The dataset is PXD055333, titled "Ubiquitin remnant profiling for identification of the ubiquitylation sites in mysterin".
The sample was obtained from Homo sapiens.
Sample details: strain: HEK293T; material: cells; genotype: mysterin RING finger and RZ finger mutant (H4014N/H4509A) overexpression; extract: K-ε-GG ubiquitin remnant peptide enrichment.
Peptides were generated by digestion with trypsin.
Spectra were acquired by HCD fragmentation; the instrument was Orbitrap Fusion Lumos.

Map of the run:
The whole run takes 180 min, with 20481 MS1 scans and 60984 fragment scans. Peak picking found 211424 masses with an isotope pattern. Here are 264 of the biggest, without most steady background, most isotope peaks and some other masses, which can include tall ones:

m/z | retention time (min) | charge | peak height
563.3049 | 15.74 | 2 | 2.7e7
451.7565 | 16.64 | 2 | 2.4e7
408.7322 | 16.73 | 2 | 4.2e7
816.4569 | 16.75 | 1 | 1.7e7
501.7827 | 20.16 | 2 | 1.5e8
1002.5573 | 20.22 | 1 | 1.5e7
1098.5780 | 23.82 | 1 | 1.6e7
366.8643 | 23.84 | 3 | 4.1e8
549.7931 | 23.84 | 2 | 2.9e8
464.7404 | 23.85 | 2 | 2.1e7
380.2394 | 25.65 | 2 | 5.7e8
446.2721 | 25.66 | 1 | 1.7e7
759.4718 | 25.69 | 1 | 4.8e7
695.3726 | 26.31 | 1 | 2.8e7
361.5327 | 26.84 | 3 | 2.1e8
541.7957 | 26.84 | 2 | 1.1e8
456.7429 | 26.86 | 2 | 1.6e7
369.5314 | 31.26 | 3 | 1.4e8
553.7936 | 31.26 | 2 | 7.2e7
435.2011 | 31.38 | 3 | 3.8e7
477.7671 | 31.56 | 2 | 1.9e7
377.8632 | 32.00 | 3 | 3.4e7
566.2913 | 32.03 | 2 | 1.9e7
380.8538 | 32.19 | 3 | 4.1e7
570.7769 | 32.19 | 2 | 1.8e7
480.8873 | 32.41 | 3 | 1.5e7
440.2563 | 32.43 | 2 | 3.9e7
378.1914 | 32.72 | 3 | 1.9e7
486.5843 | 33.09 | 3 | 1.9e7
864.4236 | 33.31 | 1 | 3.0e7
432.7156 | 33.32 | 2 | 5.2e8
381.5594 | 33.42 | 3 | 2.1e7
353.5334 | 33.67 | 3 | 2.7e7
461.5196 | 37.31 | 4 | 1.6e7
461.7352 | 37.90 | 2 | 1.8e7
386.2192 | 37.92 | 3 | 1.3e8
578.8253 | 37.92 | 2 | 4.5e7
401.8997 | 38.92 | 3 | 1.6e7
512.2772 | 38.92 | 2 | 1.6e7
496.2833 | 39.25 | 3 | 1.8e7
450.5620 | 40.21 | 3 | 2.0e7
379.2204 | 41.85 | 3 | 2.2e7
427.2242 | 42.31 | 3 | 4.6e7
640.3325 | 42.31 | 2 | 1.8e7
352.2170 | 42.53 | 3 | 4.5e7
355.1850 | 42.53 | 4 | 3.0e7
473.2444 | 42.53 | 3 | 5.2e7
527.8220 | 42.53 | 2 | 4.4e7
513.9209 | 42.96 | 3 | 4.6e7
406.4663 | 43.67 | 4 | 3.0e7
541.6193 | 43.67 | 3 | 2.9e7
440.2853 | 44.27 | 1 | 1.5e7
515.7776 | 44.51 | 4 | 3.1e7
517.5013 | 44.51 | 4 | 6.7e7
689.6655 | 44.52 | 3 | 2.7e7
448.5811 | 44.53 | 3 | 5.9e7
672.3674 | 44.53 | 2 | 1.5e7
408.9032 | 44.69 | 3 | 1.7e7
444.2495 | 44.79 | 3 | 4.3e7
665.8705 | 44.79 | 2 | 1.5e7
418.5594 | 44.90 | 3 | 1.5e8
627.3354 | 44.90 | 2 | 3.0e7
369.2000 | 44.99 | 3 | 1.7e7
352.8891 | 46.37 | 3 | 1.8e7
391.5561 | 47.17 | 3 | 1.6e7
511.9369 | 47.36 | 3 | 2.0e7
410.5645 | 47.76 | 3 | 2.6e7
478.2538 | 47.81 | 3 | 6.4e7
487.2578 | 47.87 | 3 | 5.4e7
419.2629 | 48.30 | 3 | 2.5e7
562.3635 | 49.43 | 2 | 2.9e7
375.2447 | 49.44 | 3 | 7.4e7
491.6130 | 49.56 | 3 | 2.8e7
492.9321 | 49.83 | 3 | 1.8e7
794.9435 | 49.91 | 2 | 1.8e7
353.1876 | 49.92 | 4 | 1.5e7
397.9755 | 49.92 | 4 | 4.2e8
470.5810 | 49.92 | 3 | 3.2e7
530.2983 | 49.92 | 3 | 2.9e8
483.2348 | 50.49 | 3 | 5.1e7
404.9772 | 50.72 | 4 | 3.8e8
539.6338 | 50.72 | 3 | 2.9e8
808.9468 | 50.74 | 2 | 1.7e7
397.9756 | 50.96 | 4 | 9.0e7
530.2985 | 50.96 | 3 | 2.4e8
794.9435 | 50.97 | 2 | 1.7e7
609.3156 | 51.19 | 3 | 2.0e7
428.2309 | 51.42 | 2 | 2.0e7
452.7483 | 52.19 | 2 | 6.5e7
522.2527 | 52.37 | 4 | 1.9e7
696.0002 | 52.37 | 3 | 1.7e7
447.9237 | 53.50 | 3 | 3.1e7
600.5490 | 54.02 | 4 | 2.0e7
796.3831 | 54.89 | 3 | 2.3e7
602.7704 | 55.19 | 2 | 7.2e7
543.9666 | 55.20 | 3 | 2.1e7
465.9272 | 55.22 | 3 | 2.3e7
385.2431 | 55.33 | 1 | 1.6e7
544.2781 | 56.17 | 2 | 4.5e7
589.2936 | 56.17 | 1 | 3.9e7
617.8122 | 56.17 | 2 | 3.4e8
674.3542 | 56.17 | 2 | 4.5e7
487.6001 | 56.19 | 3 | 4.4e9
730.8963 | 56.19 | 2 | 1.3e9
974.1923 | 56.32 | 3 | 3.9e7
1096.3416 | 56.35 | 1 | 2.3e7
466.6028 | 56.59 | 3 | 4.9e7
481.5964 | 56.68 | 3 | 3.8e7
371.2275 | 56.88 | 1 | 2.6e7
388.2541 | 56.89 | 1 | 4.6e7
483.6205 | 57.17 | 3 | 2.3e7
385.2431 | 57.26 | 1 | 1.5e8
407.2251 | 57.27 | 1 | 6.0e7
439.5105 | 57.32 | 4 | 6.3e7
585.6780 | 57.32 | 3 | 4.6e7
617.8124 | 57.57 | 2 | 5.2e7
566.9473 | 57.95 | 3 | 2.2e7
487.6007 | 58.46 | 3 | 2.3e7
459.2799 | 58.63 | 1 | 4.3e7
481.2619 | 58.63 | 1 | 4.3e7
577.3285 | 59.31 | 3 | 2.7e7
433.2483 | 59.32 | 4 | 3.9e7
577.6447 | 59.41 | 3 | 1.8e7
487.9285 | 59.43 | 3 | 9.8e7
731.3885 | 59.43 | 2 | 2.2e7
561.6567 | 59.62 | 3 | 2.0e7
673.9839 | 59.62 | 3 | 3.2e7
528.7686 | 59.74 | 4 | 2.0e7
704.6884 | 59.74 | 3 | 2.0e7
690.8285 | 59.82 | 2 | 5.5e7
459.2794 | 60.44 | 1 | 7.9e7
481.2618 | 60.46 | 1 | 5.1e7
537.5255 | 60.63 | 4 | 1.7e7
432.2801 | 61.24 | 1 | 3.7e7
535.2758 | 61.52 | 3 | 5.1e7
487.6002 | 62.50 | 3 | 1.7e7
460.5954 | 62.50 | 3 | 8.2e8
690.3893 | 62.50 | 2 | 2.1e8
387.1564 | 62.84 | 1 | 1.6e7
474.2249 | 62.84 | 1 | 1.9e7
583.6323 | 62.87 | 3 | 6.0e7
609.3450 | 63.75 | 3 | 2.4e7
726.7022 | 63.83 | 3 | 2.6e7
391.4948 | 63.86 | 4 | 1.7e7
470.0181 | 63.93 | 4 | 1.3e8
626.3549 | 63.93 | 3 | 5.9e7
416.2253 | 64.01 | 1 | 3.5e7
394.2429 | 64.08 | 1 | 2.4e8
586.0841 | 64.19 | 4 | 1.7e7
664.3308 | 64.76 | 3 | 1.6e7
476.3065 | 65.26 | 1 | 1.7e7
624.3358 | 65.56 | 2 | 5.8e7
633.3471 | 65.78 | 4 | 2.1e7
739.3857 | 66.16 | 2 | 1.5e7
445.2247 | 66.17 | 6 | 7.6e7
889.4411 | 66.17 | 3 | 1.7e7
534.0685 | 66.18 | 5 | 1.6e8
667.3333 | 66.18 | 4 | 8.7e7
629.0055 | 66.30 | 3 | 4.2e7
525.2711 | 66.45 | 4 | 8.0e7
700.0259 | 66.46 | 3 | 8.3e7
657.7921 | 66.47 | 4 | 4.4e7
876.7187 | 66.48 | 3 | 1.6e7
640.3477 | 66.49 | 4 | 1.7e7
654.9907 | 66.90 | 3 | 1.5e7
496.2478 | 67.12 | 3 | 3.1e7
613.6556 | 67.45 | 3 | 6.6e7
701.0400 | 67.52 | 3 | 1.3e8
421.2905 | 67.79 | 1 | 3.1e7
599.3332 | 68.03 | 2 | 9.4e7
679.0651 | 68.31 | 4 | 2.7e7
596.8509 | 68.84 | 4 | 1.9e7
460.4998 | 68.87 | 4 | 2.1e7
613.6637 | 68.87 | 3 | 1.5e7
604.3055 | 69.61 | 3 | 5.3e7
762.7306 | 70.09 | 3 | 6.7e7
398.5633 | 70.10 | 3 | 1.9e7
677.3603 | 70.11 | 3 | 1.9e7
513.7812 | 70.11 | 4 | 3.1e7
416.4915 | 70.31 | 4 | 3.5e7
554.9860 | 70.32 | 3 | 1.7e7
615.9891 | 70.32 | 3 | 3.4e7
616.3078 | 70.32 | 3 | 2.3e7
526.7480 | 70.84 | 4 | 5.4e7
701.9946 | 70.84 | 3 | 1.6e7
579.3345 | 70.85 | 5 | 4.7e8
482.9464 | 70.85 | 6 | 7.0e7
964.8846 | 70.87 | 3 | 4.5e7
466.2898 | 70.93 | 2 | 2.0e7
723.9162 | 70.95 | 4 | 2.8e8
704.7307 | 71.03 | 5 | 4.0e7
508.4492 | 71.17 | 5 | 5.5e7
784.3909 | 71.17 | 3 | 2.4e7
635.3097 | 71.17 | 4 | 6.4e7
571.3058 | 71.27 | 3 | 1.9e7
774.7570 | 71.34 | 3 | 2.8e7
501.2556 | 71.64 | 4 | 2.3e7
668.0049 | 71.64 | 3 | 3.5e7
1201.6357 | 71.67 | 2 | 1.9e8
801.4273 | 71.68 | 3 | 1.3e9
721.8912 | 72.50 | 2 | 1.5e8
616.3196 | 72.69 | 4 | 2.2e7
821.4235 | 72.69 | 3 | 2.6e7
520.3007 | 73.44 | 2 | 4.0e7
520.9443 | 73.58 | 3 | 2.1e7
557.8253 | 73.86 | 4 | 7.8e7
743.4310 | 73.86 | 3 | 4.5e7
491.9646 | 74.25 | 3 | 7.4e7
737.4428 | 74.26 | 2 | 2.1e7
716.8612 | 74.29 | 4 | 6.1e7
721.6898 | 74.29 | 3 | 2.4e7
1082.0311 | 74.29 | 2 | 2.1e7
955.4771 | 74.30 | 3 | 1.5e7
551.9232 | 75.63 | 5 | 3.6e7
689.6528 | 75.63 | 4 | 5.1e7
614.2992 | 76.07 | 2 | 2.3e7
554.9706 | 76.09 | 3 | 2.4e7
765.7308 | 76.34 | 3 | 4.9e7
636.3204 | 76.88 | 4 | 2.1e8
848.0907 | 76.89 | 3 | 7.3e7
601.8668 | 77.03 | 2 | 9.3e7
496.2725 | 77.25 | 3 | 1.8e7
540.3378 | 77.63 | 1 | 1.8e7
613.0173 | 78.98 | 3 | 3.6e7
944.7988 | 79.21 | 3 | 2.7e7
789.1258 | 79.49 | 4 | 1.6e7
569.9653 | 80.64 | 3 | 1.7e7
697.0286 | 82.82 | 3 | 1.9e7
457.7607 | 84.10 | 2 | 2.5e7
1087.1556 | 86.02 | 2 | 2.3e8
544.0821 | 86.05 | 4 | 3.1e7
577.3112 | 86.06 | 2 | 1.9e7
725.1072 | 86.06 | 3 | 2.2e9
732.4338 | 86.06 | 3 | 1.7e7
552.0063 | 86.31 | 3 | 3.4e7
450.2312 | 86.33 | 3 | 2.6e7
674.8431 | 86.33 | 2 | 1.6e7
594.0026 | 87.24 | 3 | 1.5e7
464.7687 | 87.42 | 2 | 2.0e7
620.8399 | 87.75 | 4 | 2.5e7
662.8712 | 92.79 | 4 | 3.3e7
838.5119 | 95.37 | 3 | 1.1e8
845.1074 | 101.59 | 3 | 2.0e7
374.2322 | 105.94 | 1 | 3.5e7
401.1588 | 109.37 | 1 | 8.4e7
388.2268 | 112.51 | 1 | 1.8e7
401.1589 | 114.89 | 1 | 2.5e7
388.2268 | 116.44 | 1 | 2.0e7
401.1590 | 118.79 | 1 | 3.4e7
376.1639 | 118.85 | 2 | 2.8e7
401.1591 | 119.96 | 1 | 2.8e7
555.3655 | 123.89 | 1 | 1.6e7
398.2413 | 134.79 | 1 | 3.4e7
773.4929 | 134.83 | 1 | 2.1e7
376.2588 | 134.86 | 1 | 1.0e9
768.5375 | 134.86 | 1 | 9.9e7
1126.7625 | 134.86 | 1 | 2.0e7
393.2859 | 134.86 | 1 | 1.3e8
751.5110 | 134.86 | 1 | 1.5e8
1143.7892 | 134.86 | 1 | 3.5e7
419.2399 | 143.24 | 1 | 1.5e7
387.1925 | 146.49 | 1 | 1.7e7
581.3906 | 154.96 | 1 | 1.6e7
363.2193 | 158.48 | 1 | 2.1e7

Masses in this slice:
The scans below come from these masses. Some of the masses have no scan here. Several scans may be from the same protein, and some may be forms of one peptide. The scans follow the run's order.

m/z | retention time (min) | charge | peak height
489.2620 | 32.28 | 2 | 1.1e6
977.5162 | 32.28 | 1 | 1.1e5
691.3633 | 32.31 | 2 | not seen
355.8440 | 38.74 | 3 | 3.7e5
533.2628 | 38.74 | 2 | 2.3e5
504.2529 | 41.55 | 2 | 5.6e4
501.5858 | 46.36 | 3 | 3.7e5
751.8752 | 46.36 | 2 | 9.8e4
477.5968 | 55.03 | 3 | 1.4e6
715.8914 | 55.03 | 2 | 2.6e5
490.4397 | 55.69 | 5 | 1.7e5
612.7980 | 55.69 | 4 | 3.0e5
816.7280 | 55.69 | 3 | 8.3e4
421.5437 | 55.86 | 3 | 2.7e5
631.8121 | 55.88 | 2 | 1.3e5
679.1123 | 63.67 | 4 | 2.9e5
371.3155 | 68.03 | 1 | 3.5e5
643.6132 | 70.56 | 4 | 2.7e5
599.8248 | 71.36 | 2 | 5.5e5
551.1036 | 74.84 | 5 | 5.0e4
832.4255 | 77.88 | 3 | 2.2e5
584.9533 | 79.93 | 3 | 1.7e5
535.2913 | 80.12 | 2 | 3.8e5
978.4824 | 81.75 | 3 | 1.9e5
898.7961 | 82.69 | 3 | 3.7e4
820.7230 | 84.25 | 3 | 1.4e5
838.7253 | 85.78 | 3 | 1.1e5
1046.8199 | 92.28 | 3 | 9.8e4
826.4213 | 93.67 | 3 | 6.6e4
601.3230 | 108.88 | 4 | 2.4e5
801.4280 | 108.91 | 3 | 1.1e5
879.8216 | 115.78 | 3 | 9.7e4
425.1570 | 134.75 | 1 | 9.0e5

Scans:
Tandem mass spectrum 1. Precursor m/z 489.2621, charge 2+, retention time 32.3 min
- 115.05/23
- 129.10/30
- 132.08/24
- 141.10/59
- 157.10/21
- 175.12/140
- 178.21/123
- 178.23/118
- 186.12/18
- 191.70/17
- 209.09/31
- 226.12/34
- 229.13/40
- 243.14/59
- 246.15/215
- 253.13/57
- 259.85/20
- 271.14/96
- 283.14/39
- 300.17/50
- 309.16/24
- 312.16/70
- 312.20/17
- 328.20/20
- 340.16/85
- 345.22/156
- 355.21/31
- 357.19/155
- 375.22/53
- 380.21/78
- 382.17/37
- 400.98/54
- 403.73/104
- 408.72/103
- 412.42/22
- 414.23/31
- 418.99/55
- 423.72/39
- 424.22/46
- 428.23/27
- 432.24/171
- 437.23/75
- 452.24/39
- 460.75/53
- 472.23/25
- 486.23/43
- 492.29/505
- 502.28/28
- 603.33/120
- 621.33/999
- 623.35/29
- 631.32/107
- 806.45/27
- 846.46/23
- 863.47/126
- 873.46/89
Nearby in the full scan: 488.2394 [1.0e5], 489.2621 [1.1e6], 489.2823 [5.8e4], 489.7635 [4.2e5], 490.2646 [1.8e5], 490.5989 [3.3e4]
Marked peaks:
621.33	y5
492.29	y4
246.15	y2
432.24	y6++
345.22	y3
357.19	b2
175.12	y1
863.47	y6
603.33	y5-H2O
340.16	b2-NH3
486.23	b3
229.13	y2-NH3
423.72	y6-NH3++
328.20	y3-NH3
Putative peptide: NK(gg)EFVAR (secure, 99%)

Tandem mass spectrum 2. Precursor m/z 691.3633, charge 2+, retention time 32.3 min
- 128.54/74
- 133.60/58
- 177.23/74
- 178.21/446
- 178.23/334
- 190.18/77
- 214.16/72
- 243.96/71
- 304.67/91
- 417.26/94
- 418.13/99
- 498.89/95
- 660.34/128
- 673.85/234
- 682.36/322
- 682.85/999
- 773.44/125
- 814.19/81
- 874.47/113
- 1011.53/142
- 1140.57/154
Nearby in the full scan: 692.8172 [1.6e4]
Marked peaks:
682.85	precursor-NH3++
682.36	precursor-H2O++
1140.57	y8
1011.53	y7
660.34	y4
773.44	y5
874.47	y6
417.26	y2
214.16	a2
Putative peptide: QIEHTLNEK(gg)R (secure, 99%)

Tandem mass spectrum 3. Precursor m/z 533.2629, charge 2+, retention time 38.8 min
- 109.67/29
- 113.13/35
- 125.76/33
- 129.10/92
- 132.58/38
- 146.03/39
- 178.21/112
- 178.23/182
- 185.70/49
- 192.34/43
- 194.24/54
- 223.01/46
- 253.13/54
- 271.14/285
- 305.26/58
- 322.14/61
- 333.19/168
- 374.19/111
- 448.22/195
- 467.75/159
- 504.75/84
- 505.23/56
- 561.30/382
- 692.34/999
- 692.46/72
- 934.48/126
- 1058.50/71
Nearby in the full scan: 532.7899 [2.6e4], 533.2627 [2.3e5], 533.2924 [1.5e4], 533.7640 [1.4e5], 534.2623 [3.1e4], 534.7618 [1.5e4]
Marked peaks:
692.34	y6
561.30	y5
448.22	y4
333.19	y3
467.75	y7++
934.48	y7
374.19	b2
505.23	b3
Putative peptide: MK(gg)MIDSAR (secure, 99%)

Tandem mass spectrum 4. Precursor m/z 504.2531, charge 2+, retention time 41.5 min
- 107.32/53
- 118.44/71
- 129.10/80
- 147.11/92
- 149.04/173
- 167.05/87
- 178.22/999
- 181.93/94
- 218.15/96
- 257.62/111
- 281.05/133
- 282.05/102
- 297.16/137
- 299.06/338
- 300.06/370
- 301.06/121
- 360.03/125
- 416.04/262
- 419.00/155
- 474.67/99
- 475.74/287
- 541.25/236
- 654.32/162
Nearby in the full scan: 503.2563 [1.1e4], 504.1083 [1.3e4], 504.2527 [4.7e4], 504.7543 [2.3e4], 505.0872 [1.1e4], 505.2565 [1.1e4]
Marked peaks:
541.25	y4
654.32	y5
218.15	y2
147.11	y1
129.10	y1-H2O
Putative peptide: (pyro)-QK(gg)IC(cam)YAK (probable, 90%)

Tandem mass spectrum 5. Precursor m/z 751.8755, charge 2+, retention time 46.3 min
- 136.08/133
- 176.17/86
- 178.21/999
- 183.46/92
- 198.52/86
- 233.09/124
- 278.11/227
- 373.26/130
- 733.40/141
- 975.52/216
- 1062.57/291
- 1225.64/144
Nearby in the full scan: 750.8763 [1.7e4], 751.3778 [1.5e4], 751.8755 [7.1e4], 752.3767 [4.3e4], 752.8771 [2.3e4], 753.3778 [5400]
Marked peaks:
1062.57	y8
278.11	b2
975.52	y7
1225.64	y9
733.40	y6
136.08	immonium Y
373.26	y3
Putative peptide: YNYSK(gg)C(cam)TVVVR (secure, 99%)

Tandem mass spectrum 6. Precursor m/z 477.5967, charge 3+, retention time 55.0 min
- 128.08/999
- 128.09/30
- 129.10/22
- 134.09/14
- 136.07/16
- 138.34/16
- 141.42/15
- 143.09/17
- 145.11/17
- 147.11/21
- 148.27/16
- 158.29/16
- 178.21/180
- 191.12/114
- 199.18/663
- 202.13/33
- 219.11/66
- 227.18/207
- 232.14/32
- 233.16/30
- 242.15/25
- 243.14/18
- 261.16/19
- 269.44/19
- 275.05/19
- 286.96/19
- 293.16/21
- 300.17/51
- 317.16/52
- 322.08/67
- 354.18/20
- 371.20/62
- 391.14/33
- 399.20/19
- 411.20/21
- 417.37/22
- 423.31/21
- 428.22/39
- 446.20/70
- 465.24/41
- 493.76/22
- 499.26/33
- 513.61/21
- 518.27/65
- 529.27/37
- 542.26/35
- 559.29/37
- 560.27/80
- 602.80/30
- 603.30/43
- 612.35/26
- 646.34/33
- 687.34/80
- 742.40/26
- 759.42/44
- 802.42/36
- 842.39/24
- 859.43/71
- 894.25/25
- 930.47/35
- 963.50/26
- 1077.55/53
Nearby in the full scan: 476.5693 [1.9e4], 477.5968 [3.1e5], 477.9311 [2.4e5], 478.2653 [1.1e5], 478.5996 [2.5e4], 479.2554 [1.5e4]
Marked peaks:
371.20	b3
529.27	b9++
742.40	b6
129.10	y1-H2O
147.11	y1
354.18	b3-NH3
261.16	y2
243.14	b2
Putative peptide: NKQWGKDSLLNK (probable, 90%)

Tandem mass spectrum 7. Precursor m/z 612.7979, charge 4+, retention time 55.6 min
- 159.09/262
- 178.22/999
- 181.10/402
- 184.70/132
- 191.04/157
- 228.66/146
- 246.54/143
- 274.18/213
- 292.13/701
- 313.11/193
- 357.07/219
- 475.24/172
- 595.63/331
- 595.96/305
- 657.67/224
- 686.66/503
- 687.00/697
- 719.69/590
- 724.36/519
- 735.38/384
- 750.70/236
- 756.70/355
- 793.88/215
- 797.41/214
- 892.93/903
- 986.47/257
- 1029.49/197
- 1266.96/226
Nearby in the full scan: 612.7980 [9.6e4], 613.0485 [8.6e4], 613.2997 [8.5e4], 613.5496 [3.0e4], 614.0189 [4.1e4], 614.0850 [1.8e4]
Marked peaks:
892.93	y15++
292.13	b2
687.00	y17+++ isotope
719.69	y18+++
724.36	y6
686.66	y17+++
735.38	y12++
595.63	y15+++
159.09	immonium W
986.47	y9-NH3
657.67	y16+++
274.18	y2
1029.49	y17++
Putative peptide: YQVSWSLDHK(gg)SAHAGTYEVR (probable, 90%)

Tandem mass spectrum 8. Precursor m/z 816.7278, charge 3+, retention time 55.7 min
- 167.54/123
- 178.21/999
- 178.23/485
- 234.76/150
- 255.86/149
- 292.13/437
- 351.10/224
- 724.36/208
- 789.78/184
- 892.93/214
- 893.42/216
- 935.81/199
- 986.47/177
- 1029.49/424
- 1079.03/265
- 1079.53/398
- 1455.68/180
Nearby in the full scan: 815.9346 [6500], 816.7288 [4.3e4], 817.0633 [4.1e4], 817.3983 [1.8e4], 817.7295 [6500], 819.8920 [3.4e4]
Same neutral mass as scan 7, in a different charge state and at about the same time. The peaks in common include that scan's b2, y6, y15++ and y17++.
Marked peaks:
292.13	b2
1029.49	y17++
1079.53	y18++ isotope
1079.03	y18++
892.93	y15++
724.36	y6
986.47	y9-NH3
Putative peptide: YQVSWSLDHK(gg)SAHAGTYEVR (uncertain, 60%)

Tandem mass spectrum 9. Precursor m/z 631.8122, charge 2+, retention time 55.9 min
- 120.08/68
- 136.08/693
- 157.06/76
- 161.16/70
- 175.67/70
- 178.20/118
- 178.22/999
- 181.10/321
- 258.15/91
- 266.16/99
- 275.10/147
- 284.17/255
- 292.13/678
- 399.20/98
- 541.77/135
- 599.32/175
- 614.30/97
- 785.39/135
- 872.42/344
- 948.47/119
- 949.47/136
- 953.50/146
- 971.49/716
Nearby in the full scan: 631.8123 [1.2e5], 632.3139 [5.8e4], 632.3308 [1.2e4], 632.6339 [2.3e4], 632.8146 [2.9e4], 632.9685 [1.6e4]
Marked peaks:
971.49	y8
136.08	immonium Y
292.13	b2
872.42	y7
284.17	y2
599.32	y5
275.10	b2-NH3
541.77	y9-NH3++
785.39	y6
266.16	y2-H2O
399.20	y3
Putative peptide: YQVSWSLDHK (secure, 99%)

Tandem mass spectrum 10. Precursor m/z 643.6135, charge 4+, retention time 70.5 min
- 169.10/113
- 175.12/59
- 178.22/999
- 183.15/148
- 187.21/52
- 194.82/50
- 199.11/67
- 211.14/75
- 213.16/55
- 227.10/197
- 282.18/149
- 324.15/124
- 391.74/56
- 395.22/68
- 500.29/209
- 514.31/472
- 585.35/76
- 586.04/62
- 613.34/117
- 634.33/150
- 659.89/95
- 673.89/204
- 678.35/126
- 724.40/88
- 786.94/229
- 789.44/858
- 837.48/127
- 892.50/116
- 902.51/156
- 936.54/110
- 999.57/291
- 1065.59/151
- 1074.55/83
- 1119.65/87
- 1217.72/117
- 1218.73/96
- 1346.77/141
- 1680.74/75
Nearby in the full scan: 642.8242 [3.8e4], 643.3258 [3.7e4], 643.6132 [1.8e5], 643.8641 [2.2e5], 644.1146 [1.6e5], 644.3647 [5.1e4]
Marked peaks:
789.44	y6
514.31	y3
999.57	y8
786.94	b14++
500.29	y8++
673.89	b12++
227.10	internal EP
902.51	y7
282.18	b3
183.15	internal PI-CO
1346.77	b12
324.15	internal PEP
613.34	y10++
1217.72	b11
892.50	b8
169.10	b2
724.40	internal PQKQEI
585.35	y4
211.14	internal PI
395.22	y6++
199.11	internal EP-CO
175.12	y1
Putative peptide: APIPQKQEILVEPEPLFGAPK(gg)R (secure, 99%)

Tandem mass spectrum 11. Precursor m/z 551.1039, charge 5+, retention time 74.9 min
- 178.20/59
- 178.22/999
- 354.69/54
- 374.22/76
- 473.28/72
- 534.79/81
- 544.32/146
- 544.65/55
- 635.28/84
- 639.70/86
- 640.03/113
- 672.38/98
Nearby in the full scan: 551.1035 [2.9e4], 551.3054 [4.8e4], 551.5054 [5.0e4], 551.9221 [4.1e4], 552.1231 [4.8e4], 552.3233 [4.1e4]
Marked peaks:
544.32	y5
672.38	y6
635.28	b6
374.22	y3
473.28	y4
Putative peptide: HGDLPDIQIK(gg)HSSLITPLQAVAQR (uncertain, 60%)

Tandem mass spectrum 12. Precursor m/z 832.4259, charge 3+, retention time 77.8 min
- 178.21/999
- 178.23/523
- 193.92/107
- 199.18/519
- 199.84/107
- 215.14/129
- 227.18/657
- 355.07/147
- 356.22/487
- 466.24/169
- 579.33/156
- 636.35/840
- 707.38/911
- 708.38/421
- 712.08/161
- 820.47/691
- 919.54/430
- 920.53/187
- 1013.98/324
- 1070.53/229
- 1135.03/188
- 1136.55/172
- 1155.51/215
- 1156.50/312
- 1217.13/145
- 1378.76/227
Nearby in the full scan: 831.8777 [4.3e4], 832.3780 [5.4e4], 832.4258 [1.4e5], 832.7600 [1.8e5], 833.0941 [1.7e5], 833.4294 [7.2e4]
Marked peaks:
707.38	y6
636.35	y5
820.47	y7
227.18	b2
199.18	a2
356.22	b3
919.54	y8
1013.98	y18++
1070.53	y19++
466.24	y3
579.33	y4
Putative peptide: ILELSGSSSEDSEK(gg)VIAGLYQR (probable, 90%)

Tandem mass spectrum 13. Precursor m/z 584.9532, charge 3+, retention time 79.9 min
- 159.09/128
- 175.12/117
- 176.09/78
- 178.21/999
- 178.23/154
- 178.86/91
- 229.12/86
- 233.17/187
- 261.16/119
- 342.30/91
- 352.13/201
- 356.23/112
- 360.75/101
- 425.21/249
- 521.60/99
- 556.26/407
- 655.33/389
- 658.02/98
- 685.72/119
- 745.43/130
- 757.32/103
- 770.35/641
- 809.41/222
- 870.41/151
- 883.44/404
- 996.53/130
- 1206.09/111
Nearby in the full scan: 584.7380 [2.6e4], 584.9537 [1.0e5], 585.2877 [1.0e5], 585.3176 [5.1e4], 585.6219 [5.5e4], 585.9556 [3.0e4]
Marked peaks:
770.35	y6
556.26	y4
883.44	y7
655.33	y5
425.21	y3
352.13	b3
870.41	b6
996.53	y8
175.12	y1
356.23	internal K(gg)I
229.12	internal LD
Putative peptide: MGYYK(gg)ILDVMYSR (secure, 99%)

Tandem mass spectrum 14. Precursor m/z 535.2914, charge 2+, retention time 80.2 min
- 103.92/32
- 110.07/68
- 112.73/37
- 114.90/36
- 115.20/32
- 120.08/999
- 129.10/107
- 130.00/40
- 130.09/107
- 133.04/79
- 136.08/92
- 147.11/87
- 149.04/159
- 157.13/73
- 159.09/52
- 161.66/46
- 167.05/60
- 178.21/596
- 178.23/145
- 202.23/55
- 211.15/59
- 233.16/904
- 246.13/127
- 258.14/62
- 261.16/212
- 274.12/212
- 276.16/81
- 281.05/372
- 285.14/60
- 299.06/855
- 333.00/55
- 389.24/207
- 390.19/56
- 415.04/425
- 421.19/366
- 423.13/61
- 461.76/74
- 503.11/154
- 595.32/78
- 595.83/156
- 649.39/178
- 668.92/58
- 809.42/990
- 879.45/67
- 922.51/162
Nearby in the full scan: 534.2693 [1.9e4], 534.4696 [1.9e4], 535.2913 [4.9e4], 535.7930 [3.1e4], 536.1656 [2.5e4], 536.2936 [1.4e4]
Marked peaks:
120.08	immonium F
809.42	y6
233.16	a2
421.19	b3
261.16	b2
274.12	internal LC(cam)
389.24	y3
649.39	y5
922.51	y7
246.13	internal LC(cam)-CO
129.10	y1-H2O
130.09	y1-NH3
147.11	y1
276.16	y2
133.04	immonium C(cam)
461.76	y7++
258.14	y2-H2O
Putative peptide: FLC(cam)IFLEK (probable, 90%)

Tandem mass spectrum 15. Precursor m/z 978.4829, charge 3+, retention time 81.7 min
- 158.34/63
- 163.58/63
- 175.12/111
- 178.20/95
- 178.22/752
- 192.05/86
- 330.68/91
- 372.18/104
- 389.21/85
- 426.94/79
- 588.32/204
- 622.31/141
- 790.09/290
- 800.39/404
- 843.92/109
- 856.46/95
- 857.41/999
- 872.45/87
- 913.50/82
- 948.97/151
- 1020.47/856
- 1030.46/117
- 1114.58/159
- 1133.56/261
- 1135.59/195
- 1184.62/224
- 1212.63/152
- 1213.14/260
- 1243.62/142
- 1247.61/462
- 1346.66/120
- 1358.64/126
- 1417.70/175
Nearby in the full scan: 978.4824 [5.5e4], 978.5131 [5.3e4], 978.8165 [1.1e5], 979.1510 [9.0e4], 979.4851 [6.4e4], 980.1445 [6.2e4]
Marked peaks:
857.41	y8
1020.47	y9
1247.61	y11
800.39	y7
1133.56	y10
588.32	y5
1417.70	y13
1114.58	b9
948.97	b16-NH3++
1243.62	b10
622.31	b10++
1346.66	y12
175.12	y1
843.92	b14++
372.18	b2
872.45	b7
389.21	y3
Putative peptide: EK(gg)ITAQSIEELC(cam)AVNLYGPDAQVDR (secure, 99%)

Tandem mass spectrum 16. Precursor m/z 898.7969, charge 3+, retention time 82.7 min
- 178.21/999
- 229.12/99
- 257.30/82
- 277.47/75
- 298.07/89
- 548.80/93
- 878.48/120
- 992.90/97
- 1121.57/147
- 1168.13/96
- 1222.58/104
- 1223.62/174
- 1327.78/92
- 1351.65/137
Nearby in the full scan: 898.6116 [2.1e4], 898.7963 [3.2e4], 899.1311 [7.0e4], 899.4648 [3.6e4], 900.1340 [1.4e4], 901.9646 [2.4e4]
Marked peaks:
1121.57	y9
1351.65	y11
878.48	y7
229.12	b2
Putative peptide: VENQYQLLK(gg)LETNEFQQLQSK (uncertain, 60%)

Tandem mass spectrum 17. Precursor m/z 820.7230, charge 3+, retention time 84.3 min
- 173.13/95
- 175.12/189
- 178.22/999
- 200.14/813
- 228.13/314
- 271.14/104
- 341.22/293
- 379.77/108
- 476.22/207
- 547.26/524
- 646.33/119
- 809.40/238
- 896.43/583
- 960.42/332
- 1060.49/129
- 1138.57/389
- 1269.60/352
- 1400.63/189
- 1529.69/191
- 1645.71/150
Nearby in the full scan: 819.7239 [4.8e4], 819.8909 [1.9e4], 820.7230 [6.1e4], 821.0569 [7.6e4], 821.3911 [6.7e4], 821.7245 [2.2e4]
Marked peaks:
200.14	a2
896.43	y7
547.26	y4
1138.57	y8
1269.60	y9
960.42	y15++
228.13	b2
341.22	b3
809.40	y6
476.22	y3
1529.69	y11
175.12	y1
646.33	y5
Putative peptide: NLLTVTSSDEMMK(gg)SYVAWDR (secure, 99%)

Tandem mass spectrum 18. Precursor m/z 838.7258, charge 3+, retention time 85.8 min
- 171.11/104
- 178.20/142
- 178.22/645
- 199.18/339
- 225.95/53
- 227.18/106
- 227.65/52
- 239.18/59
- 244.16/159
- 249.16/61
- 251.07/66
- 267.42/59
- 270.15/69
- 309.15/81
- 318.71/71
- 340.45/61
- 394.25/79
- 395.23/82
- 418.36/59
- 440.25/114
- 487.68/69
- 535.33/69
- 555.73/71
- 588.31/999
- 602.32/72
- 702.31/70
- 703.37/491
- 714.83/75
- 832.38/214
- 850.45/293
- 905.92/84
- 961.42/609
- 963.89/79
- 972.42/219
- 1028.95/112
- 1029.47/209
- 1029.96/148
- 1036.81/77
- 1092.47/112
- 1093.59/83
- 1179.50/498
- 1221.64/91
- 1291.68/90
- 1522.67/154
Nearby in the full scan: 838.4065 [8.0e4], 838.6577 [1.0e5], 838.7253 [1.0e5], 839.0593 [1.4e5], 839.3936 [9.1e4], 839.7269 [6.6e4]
Marked peaks:
588.31	y5
961.42	y8
1179.50	y10
199.18	internal LL-CO
972.42	y15++
832.38	y7
1522.67	y12
440.25	b5-H2O
1092.47	y9
1028.95	y16++
227.18	internal LL
171.11	b2
963.89	y15-NH3++
702.31	y11-H2O++
Putative peptide: GLSSLLC(cam)NFTK(gg)SMEEDPQTSR (probable, 90%)

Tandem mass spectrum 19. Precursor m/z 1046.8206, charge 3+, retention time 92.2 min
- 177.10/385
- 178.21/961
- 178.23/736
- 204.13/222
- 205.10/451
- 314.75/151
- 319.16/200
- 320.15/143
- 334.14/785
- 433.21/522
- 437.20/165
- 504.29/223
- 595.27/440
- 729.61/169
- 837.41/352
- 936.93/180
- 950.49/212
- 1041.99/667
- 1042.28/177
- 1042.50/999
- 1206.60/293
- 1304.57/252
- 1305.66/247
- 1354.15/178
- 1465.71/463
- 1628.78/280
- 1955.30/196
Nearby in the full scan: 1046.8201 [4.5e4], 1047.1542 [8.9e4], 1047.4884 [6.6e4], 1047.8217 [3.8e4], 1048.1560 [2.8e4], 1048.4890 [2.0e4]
Marked peaks:
1042.50	y16++ isotope
334.14	b3
1041.99	y16++
433.21	b4
1465.71	y11
205.10	b2
595.27	y5
177.10	a2
837.41	y6
1206.60	y9
1628.78	y12
1305.66	y10
204.13	y2
950.49	y7
319.16	y3
936.93	y14++
Putative peptide: GFEVIYMSEPIDEYC(cam)VQQLK(gg)EFDGK (secure, 99%)

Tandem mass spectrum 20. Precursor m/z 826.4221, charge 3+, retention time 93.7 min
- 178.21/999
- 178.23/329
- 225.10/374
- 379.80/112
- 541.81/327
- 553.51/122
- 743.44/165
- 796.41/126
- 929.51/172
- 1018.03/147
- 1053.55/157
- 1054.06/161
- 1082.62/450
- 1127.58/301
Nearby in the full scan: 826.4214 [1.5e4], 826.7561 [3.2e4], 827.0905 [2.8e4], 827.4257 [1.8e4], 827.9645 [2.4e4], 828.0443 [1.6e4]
Marked peaks:
225.10	b2
743.44	y7
1053.55	y19++
1018.03	y18++
Putative peptide: SHFASSHALIC(cam)ISHWILGIGDR (uncertain, 60%)

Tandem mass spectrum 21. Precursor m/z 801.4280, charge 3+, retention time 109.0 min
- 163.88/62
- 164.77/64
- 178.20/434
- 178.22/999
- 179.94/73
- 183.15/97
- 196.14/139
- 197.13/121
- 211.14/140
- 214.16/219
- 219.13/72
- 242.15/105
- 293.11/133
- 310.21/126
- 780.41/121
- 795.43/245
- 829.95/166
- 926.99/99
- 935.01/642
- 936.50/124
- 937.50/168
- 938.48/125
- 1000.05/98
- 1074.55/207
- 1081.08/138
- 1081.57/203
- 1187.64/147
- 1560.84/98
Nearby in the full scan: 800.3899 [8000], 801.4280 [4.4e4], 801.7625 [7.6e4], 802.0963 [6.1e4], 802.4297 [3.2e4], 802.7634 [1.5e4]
Marked peaks:
935.01	y15++
795.43	precursor-H2O+++
214.16	a2
1074.55	y8
937.50	y7
829.95	y13++
1187.64	y9
211.14	internal PL
1081.08	y17++
293.11	internal YE
310.21	internal PLV
780.41	y12++
242.15	b2
183.15	internal PL-CO
Putative peptide: QLYEPLVMQLIHWFTNNKK (probable, 90%)

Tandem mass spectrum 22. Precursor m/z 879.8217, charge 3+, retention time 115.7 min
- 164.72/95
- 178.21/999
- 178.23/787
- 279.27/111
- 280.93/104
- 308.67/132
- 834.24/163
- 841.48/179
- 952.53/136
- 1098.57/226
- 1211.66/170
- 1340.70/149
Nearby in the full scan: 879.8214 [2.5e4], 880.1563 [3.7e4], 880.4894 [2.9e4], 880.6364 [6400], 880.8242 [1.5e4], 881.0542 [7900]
Marked peaks:
1098.57	y9
841.48	y7
1211.66	y10
1340.70	y11
952.53	y8-H2O
Putative peptide: LTK(gg)LQSVQALTEIQEFISFISK (uncertain, 60%)

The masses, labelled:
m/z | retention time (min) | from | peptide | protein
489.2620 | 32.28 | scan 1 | NK(gg)EFVAR | PRKDC
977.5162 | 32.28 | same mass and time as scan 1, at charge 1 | NK(gg)EFVAR | PRKDC
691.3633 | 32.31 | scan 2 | QIEHTLNEK(gg)R | PRKACA (or a close relative)
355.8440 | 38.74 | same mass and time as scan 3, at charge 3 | MK(gg)MIDSAR | PRKDC
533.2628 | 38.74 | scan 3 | MK(gg)MIDSAR | PRKDC
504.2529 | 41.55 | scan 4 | (pyro)-QK(gg)IC(cam)YAK | PRKDC
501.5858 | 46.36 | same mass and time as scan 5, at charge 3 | YNYSK(gg)C(cam)TVVVR | PRKDC
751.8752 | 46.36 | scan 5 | YNYSK(gg)C(cam)TVVVR | PRKDC
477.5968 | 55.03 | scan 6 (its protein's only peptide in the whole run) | NKQWGKDSLLNK | LINE-1 retrotransposable element ORF2 protein (O00370) (rests on one peptide)
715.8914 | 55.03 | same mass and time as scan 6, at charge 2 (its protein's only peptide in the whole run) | NKQWGKDSLLNK | LINE-1 retrotransposable element ORF2 protein (O00370) (rests on one peptide)
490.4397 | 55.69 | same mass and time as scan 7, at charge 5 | YQVSWSLDHK(gg)SAHAGTYEVR | SSR4
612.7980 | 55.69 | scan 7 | YQVSWSLDHK(gg)SAHAGTYEVR | SSR4
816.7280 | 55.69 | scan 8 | YQVSWSLDHK(gg)SAHAGTYEVR (uncertain) | SSR4, if the peptide is right
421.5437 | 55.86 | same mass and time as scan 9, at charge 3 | YQVSWSLDHK | SSR4
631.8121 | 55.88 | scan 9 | YQVSWSLDHK | SSR4
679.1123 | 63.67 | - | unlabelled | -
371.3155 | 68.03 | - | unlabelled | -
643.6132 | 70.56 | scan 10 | APIPQKQEILVEPEPLFGAPK(gg)R | UBXN7
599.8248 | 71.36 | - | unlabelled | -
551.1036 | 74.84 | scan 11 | HGDLPDIQIK(gg)HSSLITPLQAVAQR (uncertain) | PRKDC, if the peptide is right
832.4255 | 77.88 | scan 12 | ILELSGSSSEDSEK(gg)VIAGLYQR | PRKDC
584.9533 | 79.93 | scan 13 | MGYYK(gg)ILDVMYSR | PRKDC
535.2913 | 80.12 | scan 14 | FLC(cam)IFLEK | PRKDC
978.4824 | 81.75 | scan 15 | EK(gg)ITAQSIEELC(cam)AVNLYGPDAQVDR | PRKDC
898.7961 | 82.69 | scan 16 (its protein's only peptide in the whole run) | VENQYQLLK(gg)LETNEFQQLQSK (uncertain) | IKBIP (or a close relative), if the peptide is right (rests on one peptide)
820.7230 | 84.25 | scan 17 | NLLTVTSSDEMMK(gg)SYVAWDR | PRKDC
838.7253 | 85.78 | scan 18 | GLSSLLC(cam)NFTK(gg)SMEEDPQTSR | PRKDC
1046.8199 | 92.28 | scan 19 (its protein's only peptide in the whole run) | GFEVIYMSEPIDEYC(cam)VQQLK(gg)EFDGK | HSP90AB4P (rests on one peptide)
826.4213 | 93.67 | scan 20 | SHFASSHALIC(cam)ISHWILGIGDR (uncertain) | PRKDC, if the peptide is right
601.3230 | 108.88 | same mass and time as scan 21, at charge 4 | QLYEPLVMQLIHWFTNNKK | PRKDC
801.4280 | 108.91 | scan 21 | QLYEPLVMQLIHWFTNNKK | PRKDC
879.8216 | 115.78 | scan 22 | LTK(gg)LQSVQALTEIQEFISFISK (uncertain) | PRKDC, if the peptide is right
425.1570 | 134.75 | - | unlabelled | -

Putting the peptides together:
- Scans 1, 3, 4, 5, 12, 13, 14, 15, 17, 18 and 21: 11 peptides of DNA-dependent protein kinase catalytic subunit (PRKDC, P78527). These scans cover residues 88-95, 226-246, 869-888, 982-1000, 1330-1340, 1421-1445, 1871-1883, 3240-3247, 3359-3380, 3551-3557 and 4042-4048 of its 4128 residues. Scans 11, 20 and 22 may belong here too.
- Scans 7 and 9: 2 peptides of Translocon-associated protein subunit delta (SSR4, P51571). These scans cover residues 86-105 of its 173 residues. Scan 8 may belong here too.